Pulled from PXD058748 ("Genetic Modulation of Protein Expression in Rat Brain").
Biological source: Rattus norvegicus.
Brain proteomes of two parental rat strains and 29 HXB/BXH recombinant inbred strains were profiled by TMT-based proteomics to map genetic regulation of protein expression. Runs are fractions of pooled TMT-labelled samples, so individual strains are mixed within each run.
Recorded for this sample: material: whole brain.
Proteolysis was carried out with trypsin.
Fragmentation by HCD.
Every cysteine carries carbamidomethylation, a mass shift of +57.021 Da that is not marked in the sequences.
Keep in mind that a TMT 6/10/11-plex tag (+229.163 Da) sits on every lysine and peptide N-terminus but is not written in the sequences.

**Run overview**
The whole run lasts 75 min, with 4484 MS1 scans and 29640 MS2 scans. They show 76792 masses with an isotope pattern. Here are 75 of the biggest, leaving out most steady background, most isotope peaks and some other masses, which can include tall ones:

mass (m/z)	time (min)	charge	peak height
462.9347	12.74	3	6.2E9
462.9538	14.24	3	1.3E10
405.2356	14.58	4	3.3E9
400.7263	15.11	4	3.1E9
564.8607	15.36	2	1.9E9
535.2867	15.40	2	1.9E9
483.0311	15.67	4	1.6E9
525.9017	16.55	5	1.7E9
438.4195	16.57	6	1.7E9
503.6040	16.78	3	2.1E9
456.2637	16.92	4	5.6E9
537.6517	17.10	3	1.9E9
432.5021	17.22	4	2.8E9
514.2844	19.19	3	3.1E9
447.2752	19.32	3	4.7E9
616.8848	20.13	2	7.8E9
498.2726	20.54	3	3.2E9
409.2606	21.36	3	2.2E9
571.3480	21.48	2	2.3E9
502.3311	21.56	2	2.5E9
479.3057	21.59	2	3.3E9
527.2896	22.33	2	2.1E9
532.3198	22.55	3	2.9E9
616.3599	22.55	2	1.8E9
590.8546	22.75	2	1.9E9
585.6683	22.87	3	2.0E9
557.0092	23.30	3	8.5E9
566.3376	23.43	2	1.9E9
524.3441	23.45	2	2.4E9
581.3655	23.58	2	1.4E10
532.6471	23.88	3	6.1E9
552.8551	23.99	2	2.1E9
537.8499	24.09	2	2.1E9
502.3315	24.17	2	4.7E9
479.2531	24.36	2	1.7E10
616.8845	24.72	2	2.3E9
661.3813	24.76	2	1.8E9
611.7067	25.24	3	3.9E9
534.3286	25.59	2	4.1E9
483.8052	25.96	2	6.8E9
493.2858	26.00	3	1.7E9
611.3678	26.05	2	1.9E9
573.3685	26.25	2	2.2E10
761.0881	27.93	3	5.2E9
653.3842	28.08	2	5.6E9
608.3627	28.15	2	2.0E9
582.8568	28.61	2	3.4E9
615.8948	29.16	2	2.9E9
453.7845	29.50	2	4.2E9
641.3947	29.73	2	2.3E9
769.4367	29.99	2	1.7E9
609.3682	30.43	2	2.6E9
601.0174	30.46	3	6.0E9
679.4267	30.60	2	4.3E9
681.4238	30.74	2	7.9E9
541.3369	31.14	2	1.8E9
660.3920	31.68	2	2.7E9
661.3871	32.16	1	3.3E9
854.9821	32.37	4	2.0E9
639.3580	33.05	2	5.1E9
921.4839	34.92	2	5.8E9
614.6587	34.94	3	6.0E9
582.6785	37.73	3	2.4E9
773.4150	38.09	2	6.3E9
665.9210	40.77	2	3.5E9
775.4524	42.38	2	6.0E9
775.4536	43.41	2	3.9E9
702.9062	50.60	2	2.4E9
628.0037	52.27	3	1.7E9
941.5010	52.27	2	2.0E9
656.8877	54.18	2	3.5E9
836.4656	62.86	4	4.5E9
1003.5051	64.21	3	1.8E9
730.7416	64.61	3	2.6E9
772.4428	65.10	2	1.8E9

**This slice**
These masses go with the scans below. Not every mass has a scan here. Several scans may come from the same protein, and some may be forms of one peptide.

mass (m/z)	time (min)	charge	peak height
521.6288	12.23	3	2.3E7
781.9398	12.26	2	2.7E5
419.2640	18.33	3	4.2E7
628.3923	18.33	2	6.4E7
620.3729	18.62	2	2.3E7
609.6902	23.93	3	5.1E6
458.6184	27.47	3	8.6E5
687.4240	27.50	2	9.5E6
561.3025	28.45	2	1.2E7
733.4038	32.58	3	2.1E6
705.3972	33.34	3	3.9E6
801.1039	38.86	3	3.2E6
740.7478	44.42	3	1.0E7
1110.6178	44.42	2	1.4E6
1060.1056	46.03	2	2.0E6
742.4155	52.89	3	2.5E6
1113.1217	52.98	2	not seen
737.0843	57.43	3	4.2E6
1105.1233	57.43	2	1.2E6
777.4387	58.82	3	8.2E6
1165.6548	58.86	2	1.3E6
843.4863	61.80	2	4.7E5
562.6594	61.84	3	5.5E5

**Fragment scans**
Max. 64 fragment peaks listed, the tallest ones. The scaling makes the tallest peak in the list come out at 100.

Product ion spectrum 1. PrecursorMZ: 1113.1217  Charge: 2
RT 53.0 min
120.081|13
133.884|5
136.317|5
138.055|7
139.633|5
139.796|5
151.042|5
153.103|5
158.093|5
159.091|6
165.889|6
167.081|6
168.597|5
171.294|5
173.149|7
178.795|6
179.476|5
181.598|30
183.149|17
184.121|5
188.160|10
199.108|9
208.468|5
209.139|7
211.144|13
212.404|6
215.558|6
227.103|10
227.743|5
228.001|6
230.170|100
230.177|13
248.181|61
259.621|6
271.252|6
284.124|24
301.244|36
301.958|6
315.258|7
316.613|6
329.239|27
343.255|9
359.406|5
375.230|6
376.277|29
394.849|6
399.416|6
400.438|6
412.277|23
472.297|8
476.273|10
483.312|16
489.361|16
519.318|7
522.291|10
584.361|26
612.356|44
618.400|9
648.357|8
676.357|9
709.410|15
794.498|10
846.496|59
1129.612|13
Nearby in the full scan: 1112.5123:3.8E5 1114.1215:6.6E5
Annotation: 230.170 = intact tag, 846.496 = y5, 612.356 = b4-CH4SO, 301.244 = a1, 376.277 = y1, 329.239 = b1, 284.124 = internal PAD, 412.277 = b2-CH4SO, 483.312 = b3-CH4SO, 489.361 = y2, 709.410 = b5-CH4SO, 1129.612 = y8, 476.273 = b2, 676.357 = b4, 618.400 = y3, 648.357 = a4, 519.318 = a3
Potential peptides:
1. VM(+15.99)AEPIPLPADPMELK, probability 99%
From: Surfeit locus protein 1 (Surf1, Q9QXU2)

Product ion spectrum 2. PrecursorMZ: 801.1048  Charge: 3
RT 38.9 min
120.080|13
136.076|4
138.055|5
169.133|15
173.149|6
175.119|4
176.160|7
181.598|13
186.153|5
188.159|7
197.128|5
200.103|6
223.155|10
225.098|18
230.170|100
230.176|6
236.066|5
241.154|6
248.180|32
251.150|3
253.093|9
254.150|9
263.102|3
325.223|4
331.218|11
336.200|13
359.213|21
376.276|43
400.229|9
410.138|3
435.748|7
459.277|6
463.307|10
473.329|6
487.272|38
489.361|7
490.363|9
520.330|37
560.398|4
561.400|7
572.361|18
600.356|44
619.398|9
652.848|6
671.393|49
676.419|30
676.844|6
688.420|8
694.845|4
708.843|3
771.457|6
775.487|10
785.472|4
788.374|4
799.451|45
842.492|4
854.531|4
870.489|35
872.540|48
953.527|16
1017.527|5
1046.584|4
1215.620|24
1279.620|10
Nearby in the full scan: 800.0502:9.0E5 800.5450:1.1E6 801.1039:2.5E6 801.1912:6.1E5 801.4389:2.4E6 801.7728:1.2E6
Annotation: 230.170 = intact tag, 671.393 = b4, 872.540 = y7, 799.451 = b5, 600.356 = b3, 376.276 = y1, 487.272 = b2, 520.330 = y3, 870.489 = b6, 676.419 = y5, 1215.620 = b9-CH4SO, 359.213 = b1, 572.361 = a3, 225.098 = internal DH-CO, 953.527 = b7-CH4SO, 169.133 = internal PV-CO, 120.080 = immonium F, 331.218 = a1, 463.307 = y2, 1279.620 = b9, 223.155 = y2-H2O++, 775.487 = y6, 619.398 = y4, 254.150 = internal PVG, 253.093 = internal DH, 771.457 = a5, 200.103 = internal AQ, 459.277 = a2, 1017.527 = b7, 197.128 = internal PV, 854.531 = y7-H2O, 842.492 = a6, 251.150 = internal HI, 410.138 = internal M(+15.99)FD, 263.102 = internal FD, 708.843 = b10++
Potential peptides:
1. EQLAQAM(+15.99)FDHIPVGVGSK, probability 99%
From: RNA-splicing ligase RtcB homolog (Rtcb, Q6AYT3)

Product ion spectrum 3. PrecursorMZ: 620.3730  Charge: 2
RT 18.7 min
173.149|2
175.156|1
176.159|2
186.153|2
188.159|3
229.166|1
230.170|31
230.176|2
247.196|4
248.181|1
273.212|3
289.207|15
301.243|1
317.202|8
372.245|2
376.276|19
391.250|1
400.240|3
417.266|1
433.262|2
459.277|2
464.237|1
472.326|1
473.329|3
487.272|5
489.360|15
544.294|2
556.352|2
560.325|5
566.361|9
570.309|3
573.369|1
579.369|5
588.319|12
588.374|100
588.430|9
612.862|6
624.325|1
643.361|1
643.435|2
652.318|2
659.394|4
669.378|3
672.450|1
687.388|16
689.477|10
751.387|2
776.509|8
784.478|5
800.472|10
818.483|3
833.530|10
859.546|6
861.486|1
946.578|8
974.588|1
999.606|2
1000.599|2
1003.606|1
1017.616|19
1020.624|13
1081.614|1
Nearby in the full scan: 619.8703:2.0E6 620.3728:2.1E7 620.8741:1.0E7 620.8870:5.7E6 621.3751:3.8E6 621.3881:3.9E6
Annotation: 588.374 = prec-CH4SO++, 230.170 = intact tag, 376.276 = y1, 687.388 = b5-CH4SO, 489.360 = y2, 289.207 = a1, 588.319 = b4-CH4SO, 689.477 = y4, 800.472 = b6-CH4SO, 588.430 = y3, 776.509 = y5, 317.202 = b1, 859.546 = y6-CH4SO, 487.272 = b3-CH4SO, 400.240 = b2-CH4SO, 751.387 = b5, 652.318 = b4, 672.450 = y4-NH3, 464.237 = b2, 624.325 = a4
Potential peptides:
1. SM(+15.99)STVIK, probability 55%
2. SM(+15.99)STVLK, probability 40%
The I/L forms fit the peaks equally well.
From: Plasma membrane calcium-transporting ATPase 1 (Atp2b1, P11505) (or a close relative)

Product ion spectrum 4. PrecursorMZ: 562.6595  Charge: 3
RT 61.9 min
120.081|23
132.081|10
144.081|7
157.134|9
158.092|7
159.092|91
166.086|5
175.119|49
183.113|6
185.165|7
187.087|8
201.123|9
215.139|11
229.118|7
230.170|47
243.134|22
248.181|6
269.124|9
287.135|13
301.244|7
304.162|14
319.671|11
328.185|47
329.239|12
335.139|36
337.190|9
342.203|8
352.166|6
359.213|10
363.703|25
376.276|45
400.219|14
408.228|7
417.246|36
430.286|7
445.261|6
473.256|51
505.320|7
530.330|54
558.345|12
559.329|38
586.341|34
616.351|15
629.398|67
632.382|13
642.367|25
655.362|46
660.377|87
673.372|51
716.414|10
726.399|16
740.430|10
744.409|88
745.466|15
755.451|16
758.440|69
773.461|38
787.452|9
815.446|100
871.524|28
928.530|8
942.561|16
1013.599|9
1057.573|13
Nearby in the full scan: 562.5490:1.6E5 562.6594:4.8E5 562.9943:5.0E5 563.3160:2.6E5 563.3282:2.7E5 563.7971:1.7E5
Annotation: 815.446 = b6, 744.409 = b5, 758.440 = y6, 629.398 = y5, 530.330 = y4, 673.372 = b4, 473.256 = b2, 175.119 = y1, 230.170 = intact tag, 655.362 = b4-H2O, 417.246 = y3, 586.341 = b3, 871.524 = y7, 243.134 = internal LE, 942.561 = y8, 726.399 = b5-H2O, 304.162 = y2, 400.219 = y3-NH3, 287.135 = y2-NH3, 1057.573 = b8, 558.345 = a3, 215.139 = internal LE-CO, 716.414 = a5, 740.430 = y6-H2O, 359.213 = b1, 1013.599 = y9, 787.452 = a6, 201.123 = internal LS, 928.530 = b7, 342.203 = internal LEV, 158.092 = y1-NH3, 229.118 = internal EV, 183.113 = internal LS-H2O, 445.261 = a2
Potential peptides:
1. ENLSAALEVILER, probability 99%
From: Alpha-catulin (Ctnnal1, D4A739)

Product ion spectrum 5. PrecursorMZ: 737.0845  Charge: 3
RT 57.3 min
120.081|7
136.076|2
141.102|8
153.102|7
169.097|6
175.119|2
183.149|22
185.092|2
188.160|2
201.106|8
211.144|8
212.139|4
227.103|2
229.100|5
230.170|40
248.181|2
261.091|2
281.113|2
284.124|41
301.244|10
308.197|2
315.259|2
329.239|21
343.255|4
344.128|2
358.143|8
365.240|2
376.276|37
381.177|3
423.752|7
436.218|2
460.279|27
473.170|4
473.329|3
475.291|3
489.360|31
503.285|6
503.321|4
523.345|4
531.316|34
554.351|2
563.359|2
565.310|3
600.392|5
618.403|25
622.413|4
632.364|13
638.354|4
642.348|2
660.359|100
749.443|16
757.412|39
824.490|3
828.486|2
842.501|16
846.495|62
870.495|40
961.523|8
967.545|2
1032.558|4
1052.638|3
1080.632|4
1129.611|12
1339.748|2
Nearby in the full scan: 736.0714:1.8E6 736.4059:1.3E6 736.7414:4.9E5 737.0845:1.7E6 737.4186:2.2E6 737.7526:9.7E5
Relative to scan 1, the neutral mass is about 16.00 Da lighter. The peaks in common include scan 1's b1, y1, y2, y3, y5 and y8. Shifted by that mass: that scan's b2 to 460.279, b4 to 660.359.
Annotation: 660.359 = b4, 846.495 = y5, 284.124 = internal PAD, 870.495 = b6, 230.170 = intact tag, 757.412 = b5, 376.276 = y1, 531.316 = b3, 489.360 = y2, 460.279 = b2, 618.403 = y3, 183.149 = internal PI-CO, 329.239 = b1, 842.501 = a6, 749.443 = y4, 632.364 = a4, 1129.611 = y8, 301.244 = a1, 141.102 = internal PA-CO, 961.523 = y6, 211.144 = internal PI, 201.106 = internal PM-CO, 358.143 = internal PME, 423.752 = y5++, 169.097 = internal PA, 229.100 = internal PM, 600.392 = y3-H2O, 503.321 = a3, 1080.632 = b8, 1032.558 = y7, 473.170 = internal DPME, 1052.638 = a8, 565.310 = y8++, 381.177 = internal PADP, 828.486 = y5-H2O, 308.197 = internal PIP, 227.103 = internal EP, 344.128 = internal DPM, 642.348 = b4-H2O, 967.545 = b7, 261.091 = internal ME, 1339.748 = y10
Potential peptides:
1. VMAEPIPLPADPMELK, probability 99%
From: Surfeit locus protein 1 (Surf1, Q9QXU2)

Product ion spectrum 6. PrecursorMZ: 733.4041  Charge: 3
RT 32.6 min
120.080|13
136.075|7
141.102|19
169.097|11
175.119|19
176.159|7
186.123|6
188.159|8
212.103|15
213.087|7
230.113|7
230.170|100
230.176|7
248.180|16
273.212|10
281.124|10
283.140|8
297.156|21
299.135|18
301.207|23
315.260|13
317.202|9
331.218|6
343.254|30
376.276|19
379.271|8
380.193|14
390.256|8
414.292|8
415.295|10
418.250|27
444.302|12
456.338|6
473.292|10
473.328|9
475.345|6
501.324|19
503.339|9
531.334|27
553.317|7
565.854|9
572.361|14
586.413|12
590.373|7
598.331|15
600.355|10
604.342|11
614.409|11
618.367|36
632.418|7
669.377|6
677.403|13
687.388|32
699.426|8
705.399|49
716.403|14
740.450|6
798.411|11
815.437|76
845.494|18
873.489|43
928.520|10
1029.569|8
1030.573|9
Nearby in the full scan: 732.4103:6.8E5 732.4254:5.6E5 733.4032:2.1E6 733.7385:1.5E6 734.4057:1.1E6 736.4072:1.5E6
Annotation: 230.170 = intact tag, 815.437 = y7, 705.399 = b5, 873.489 = b7, 618.367 = b4, 687.388 = b5-H2O, 531.334 = b3, 418.250 = b2, 297.156 = internal PAQ, 175.119 = y1, 845.494 = a7, 299.135 = internal PNS, 677.403 = a5, 604.342 = y5, 798.411 = y7-NH3, 281.124 = internal PNS-H2O, 600.355 = b4-H2O, 928.520 = y8, 1030.573 = y9 isotope, 317.202 = b1, 503.339 = a3, 1029.569 = y9, 390.256 = a2, 590.373 = a4
Potential peptides:
1. STLSSPAPAQTLPNSITQR, probability 99%
From: Treacher Collins Franceschetti syndrome 1, homolog (Predicted), isoform CRA_a (Tcof1_predicted, A6IXE0)

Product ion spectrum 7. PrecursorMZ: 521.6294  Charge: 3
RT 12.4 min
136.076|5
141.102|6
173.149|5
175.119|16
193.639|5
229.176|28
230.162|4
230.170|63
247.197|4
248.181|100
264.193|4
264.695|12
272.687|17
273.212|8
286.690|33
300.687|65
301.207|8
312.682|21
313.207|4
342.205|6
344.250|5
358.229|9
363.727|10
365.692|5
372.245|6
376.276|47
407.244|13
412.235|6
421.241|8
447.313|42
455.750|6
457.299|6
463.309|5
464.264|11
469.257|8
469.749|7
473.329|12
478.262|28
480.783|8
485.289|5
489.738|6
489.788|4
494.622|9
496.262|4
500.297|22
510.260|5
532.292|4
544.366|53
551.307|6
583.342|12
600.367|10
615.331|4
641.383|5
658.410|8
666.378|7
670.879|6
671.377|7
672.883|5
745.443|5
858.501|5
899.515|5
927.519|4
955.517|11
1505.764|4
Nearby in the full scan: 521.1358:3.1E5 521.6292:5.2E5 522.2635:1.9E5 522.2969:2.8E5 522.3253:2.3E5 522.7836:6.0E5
Annotation: 300.687 = b3++, 230.170 = intact tag, 544.366 = y3, 376.276 = y1, 447.313 = y2, 500.297 = prec-CH4SO+++, 272.687 = y3++, 583.342 = b3-NH3, 955.517 = b7-CH4SO, 600.367 = b3, 658.410 = y4, 745.443 = y5, 641.383 = y4-NH3, 365.692 = b4-NH3++, 899.515 = y7-CH4SO, 510.260 = b7++, 193.639 = b1++
Potential peptides:
1. RVDM(+15.99)ASNPAK, probability 99%
From: Tenascin (Tnc, A0A8I6ARC1)

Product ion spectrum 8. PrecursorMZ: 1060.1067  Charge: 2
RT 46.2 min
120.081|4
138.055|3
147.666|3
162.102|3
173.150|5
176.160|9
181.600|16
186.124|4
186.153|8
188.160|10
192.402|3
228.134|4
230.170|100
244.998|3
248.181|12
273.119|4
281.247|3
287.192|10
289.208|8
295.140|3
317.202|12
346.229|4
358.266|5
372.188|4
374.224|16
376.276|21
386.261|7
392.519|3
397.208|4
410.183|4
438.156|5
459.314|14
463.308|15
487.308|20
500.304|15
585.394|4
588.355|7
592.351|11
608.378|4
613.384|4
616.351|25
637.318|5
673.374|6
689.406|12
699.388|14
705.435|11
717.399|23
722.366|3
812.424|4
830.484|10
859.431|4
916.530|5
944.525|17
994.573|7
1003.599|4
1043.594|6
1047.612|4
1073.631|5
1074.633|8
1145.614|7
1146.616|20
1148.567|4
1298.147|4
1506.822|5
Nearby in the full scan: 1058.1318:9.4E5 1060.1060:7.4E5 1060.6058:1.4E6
Annotation: 230.170 = intact tag, 616.351 = b4, 717.399 = b5, 376.276 = y1, 487.308 = b3, 944.525 = b7, 374.224 = b2, 463.308 = y2, 699.388 = b5-H2O, 459.314 = a3, 317.202 = b1, 689.406 = a5, 592.351 = y3, 705.435 = y4, 830.484 = b6, 289.208 = a1, 588.355 = a4, 1043.594 = b8, 916.530 = a7, 358.266 = y1-H2O, 346.229 = a2, 372.188 = internal NVSA, 273.119 = internal SAN
Potential peptides:
1. SGLETINVSANVLESK, probability 99%
From: A-kinase anchor protein SPHKAP (Sphkap, P0C6C0)

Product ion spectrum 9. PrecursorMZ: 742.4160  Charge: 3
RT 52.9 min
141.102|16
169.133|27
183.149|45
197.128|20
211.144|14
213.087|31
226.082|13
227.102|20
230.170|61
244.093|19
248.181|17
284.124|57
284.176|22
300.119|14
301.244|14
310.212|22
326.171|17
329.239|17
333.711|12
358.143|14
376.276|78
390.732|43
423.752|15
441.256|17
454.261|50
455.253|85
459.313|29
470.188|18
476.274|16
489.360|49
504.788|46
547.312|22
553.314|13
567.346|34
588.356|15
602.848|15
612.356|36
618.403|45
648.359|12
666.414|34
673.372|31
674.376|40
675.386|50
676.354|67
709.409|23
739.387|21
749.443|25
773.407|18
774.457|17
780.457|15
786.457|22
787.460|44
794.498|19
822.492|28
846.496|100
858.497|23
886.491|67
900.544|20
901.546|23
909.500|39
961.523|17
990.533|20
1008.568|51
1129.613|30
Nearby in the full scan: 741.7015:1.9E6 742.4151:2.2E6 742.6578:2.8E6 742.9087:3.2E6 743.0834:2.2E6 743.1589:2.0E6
Same neutral mass as scan 1, in a different charge state and at about the same time. Shared peaks include scan 1's b1, b2, b4, y1, y2, y3, y5 and y8.
Annotation: 846.496 = y5, 376.276 = y1, 676.354 = b4, 886.491 = b6, 230.170 = intact tag, 284.124 = internal PAD, 489.360 = y2, 618.403 = y3, 612.356 = b4-CH4SO, 1129.613 = y8, 822.492 = b6-CH4SO, 749.443 = y4, 709.409 = b5-CH4SO, 858.497 = a6, 547.312 = b3, 773.407 = b5, 961.523 = y6, 329.239 = b1, 476.274 = b2, 423.752 = y5++, 358.143 = internal PME, 301.244 = a1, 648.359 = a4
Potential peptides:
1. VM(+15.99)AEPIPLPADPMELK, probability 99%
From: Surfeit locus protein 1 (Surf1, Q9QXU2)

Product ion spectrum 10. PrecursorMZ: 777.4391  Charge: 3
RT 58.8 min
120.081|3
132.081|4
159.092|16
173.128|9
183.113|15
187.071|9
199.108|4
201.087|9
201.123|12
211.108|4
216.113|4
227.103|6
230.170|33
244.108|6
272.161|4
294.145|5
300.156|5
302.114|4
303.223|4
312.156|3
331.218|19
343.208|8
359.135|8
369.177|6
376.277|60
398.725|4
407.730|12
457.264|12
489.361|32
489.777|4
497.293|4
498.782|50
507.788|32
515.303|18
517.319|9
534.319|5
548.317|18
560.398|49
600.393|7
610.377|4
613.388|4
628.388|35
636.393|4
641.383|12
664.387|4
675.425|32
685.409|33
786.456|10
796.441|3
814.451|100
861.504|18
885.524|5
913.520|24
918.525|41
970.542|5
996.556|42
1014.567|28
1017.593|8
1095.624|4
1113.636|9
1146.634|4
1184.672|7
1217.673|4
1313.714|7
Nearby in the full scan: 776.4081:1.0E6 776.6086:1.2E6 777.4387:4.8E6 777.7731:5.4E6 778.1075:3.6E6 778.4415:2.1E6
Annotation: 814.451 = b6, 376.277 = y1, 560.398 = y3, 996.556 = b8-H2O, 918.525 = y6, 628.388 = b4, 230.170 = intact tag, 685.409 = b5, 489.361 = y2, 675.425 = y4, 1014.567 = b8, 913.520 = b7, 331.218 = b1, 515.303 = b3, 861.504 = y5, 159.092 = immonium W, 183.113 = internal SL-H2O, 201.123 = internal SL, 786.456 = a6, 187.071 = internal GE, 201.087 = internal AE, 173.128 = internal SL-CO, 1113.636 = b9, 359.135 = internal GWD, 1017.593 = y7, 600.393 = a4, 1313.714 = b11, 1184.672 = b10, 244.108 = internal GW, 300.156 = internal LGE, 885.524 = a7, 497.293 = b3-H2O, 1146.634 = y8, 1217.673 = y9, 1095.624 = b9-H2O, 610.377 = b4-H2O, 216.113 = internal GW-CO, 272.161 = internal TVA, 303.223 = a1, 302.114 = internal WD, 796.441 = b6-H2O
Potential peptides:
1. TPSLGEVTVAEVGWDALK, probability 99%
From: Tenascin (Tnc, A0A8I6ARC1)

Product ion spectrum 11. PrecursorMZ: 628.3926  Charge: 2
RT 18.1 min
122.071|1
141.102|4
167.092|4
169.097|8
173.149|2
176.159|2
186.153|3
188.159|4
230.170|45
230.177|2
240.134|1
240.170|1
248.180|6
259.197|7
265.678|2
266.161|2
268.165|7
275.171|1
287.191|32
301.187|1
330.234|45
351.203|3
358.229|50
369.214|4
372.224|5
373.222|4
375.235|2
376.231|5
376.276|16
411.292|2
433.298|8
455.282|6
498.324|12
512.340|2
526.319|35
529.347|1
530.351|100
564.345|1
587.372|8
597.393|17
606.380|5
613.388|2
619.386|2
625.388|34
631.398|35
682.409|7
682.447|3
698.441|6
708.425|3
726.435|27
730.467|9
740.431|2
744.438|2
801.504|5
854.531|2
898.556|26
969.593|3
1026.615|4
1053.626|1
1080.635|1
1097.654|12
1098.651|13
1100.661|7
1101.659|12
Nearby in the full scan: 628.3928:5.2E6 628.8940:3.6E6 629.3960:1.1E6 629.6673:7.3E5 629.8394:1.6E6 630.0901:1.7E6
Annotation: 530.351 = y3, 358.229 = b2, 230.170 = intact tag, 330.234 = a2, 526.319 = b4, 631.398 = y4, 625.388 = b5, 287.191 = b1, 726.435 = b6, 898.556 = y7, 597.393 = a5, 376.276 = y1, 498.324 = a4, 730.467 = y5, 169.097 = internal AP, 433.298 = y2, 268.165 = internal PAV, 259.197 = a1, 455.282 = b3, 698.441 = a6, 801.504 = y6, 141.102 = internal AP-CO, 369.214 = internal PAVT, 708.425 = b6-H2O, 969.593 = y8, 613.388 = y4-H2O, 512.340 = y3-H2O, 619.386 = prec-H2O++, 240.134 = internal APA
Potential peptides:
1. GAPAVTPGK, probability 99%
From: Treacher Collins Franceschetti syndrome 1, homolog (Predicted), isoform CRA_a (Tcof1_predicted, A6IXE0)

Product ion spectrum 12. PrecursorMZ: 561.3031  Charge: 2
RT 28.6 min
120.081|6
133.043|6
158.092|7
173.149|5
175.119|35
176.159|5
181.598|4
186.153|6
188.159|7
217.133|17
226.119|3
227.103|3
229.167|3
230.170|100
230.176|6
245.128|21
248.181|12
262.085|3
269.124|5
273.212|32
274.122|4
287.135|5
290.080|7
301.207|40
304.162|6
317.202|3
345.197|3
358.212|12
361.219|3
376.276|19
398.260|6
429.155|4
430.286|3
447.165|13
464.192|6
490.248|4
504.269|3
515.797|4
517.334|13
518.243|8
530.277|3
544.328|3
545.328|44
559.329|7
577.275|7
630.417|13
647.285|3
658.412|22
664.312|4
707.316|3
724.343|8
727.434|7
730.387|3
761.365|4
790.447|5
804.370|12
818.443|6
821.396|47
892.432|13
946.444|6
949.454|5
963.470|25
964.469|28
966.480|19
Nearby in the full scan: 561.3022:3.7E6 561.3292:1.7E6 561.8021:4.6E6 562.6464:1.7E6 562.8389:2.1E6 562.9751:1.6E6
Annotation: 230.170 = intact tag, 821.396 = y6, 545.328 = b3, 301.207 = b1, 175.119 = y1, 273.212 = a1, 658.412 = b4, 245.128 = internal PF, 217.133 = internal PF-CO, 517.334 = a3, 630.417 = a4, 447.165 = y3-NH3, 804.370 = y6-NH3, 358.212 = internal PFL, 724.343 = y5, 518.243 = internal PFLC, 290.080 = internal CE, 158.092 = y1-NH3, 577.275 = y4, 304.162 = y2, 464.192 = y3, 133.043 = immonium C(cam), 818.443 = b5, 398.260 = b2, 120.081 = immonium F, 790.447 = a5, 287.135 = y2-NH3, 274.122 = internal LC, 262.085 = internal CE-CO, 647.285 = internal PFLCE, 707.316 = y5-NH3
Potential peptides:
1. APFLCER, probability 99%
From: Thioredoxin domain-containing protein 9 (Txndc9, Q8K581)

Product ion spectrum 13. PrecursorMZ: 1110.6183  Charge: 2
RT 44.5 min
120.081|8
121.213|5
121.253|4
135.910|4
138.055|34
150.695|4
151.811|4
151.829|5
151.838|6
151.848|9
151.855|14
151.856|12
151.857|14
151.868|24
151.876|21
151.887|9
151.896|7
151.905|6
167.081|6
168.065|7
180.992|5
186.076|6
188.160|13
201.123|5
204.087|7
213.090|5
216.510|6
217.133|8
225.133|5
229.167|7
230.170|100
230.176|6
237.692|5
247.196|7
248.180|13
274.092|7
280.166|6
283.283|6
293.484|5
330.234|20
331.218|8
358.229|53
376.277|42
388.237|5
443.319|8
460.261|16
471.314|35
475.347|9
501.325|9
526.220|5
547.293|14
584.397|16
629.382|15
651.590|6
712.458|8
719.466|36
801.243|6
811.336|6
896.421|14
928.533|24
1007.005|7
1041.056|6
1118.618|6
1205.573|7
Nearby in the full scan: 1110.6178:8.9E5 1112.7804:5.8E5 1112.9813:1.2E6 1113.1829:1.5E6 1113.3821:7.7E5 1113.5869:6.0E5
Annotation: 230.170 = intact tag, 358.229 = b1, 376.277 = y1, 719.466 = y4, 471.314 = b2, 928.533 = b6, 330.234 = a1, 584.397 = b3, 475.347 = y2, 712.458 = b4, 443.319 = a2, 120.081 = immonium F
Potential peptides:
1. QLLQTDVSQGSDPFVK, probability 99%
From: Synaptotagmin-17 (Syt17, Q62807)

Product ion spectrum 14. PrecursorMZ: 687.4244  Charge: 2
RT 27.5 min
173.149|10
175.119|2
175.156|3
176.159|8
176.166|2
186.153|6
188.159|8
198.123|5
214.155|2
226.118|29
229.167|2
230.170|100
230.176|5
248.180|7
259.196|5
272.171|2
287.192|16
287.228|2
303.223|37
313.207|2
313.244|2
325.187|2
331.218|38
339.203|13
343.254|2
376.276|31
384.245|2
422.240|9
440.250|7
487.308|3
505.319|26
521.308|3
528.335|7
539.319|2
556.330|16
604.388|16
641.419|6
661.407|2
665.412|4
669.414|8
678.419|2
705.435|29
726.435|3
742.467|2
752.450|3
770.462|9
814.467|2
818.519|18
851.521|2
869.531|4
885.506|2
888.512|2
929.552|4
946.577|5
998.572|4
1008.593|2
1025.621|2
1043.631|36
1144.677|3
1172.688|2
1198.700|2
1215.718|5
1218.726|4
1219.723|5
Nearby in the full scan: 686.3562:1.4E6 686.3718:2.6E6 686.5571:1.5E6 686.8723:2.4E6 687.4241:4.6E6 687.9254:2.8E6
Annotation: 230.170 = intact tag, 331.218 = b1, 303.223 = a1, 1043.631 = y7, 376.276 = y1, 226.118 = internal PQ, 705.435 = y4, 505.319 = y2, 818.519 = y5, 604.388 = y3, 556.330 = b3, 339.203 = internal PQL, 770.462 = b5, 669.414 = b4, 528.335 = a3, 440.250 = internal PQLT, 641.419 = a4, 946.577 = y6, 198.123 = internal PQ-CO, 998.572 = b7, 929.552 = y6-NH3, 869.531 = b6, 487.308 = y2-H2O, 752.450 = b5-H2O, 1025.621 = y7-H2O, 539.319 = internal PQLTV, 678.419 = prec-H2O++, 851.521 = b6-H2O, 742.467 = a5
Potential peptides:
1. TPQLTVEK, probability 99%
From: NBAS subunit of NRZ tethering complex (Nbas, F1M0U5)

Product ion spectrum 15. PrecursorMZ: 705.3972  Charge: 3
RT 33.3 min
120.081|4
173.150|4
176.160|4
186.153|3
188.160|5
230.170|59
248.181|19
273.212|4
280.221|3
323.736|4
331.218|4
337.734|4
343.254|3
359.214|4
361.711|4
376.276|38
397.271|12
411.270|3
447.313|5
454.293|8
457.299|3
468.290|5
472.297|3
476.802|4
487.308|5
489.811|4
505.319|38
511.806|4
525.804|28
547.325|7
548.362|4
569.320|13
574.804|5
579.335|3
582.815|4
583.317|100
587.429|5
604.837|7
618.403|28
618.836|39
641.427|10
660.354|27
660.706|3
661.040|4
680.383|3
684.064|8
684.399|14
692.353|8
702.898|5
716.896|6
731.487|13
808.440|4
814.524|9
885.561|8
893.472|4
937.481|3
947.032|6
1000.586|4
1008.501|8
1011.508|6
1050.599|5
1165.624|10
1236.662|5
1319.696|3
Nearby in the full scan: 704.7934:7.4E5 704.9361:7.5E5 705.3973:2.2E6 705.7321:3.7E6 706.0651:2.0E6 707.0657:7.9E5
Annotation: 583.317 = b6++, 230.170 = intact tag, 618.836 = b7++, 505.319 = y2, 376.276 = y1, 618.403 = y3, 525.804 = b5++, 684.399 = prec-CH4SO+++ isotope, 731.487 = y4, 1165.624 = b6, 814.524 = y5-CH4SO, 684.064 = prec-CH4SO+++, 885.561 = y6-CH4SO, 692.353 = b8++, 1236.662 = b7, 587.429 = b1, 468.290 = b4++, 574.804 = b6-NH3++, 487.308 = y2-H2O, 1050.599 = b5, 120.081 = immonium F, 337.734 = b2++, 1000.586 = y7-CH4SO, 1319.696 = b8-CH4SO, 411.270 = b3++
Potential peptides:
1. KSFNDDAM(+15.99)LIEK, probability 99%
From: Methylcrotonoyl-CoA carboxylase subunit alpha, mitochondrial (Mccc1, Q5I0C3)

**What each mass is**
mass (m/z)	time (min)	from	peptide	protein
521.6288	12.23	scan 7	RVDM(+15.99)ASNPAK	Tnc
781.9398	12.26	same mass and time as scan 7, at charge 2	RVDM(+15.99)ASNPAK	Tnc
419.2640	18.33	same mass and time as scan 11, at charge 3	GAPAVTPGK	Treacher Collins Franceschetti syndrome 1, homolog (Predicted), isoform CRA_a (A6IXE0)
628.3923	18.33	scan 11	GAPAVTPGK	Treacher Collins Franceschetti syndrome 1, homolog (Predicted), isoform CRA_a (A6IXE0)
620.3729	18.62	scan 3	SM(+15.99)STVIK (I or L uncertain)	Atp2b1 (or a close relative)
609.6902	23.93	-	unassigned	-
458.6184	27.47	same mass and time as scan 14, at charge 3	TPQLTVEK	Nbas
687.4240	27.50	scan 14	TPQLTVEK	Nbas
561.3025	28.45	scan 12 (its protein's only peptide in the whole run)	APFLCER	Txndc9 (rests on one peptide)
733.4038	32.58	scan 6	STLSSPAPAQTLPNSITQR	Treacher Collins Franceschetti syndrome 1, homolog (Predicted), isoform CRA_a (A6IXE0)
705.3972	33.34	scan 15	KSFNDDAM(+15.99)LIEK	Mccc1
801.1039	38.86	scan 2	EQLAQAM(+15.99)FDHIPVGVGSK	Rtcb
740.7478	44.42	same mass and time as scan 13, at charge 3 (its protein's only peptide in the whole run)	QLLQTDVSQGSDPFVK	Syt17 (rests on one peptide)
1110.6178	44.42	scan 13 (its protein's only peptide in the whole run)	QLLQTDVSQGSDPFVK	Syt17 (rests on one peptide)
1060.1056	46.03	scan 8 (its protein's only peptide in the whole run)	SGLETINVSANVLESK	Sphkap (rests on one peptide)
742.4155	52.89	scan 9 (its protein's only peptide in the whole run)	VM(+15.99)AEPIPLPADPMELK	Surf1 (rests on one peptide)
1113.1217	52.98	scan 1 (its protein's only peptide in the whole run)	VM(+15.99)AEPIPLPADPMELK	Surf1 (rests on one peptide)
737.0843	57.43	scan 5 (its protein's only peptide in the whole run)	VMAEPIPLPADPMELK	Surf1 (rests on one peptide)
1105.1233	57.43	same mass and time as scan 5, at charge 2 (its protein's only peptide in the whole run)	VMAEPIPLPADPMELK	Surf1 (rests on one peptide)
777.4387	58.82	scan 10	TPSLGEVTVAEVGWDALK	Tnc
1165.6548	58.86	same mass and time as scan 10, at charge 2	TPSLGEVTVAEVGWDALK	Tnc
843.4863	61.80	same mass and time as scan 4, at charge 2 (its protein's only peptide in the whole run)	ENLSAALEVILER	Ctnnal1 (rests on one peptide)
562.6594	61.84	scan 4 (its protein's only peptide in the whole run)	ENLSAALEVILER	Ctnnal1 (rests on one peptide)

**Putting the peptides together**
- Scans 6 and 11: 2 peptides of Treacher Collins Franceschetti syndrome 1, homolog (Predicted), isoform CRA_a (Tcof1_predicted, A6IXE0). These scans cover residues 373-381 and 1161-1179 of its 1395 residues.
- Scans 7 and 10: 2 peptides of Tenascin (Tnc, A0A8I6ARC1). These scans cover residues 877-886 and 1165-1182 of its 2202 residues.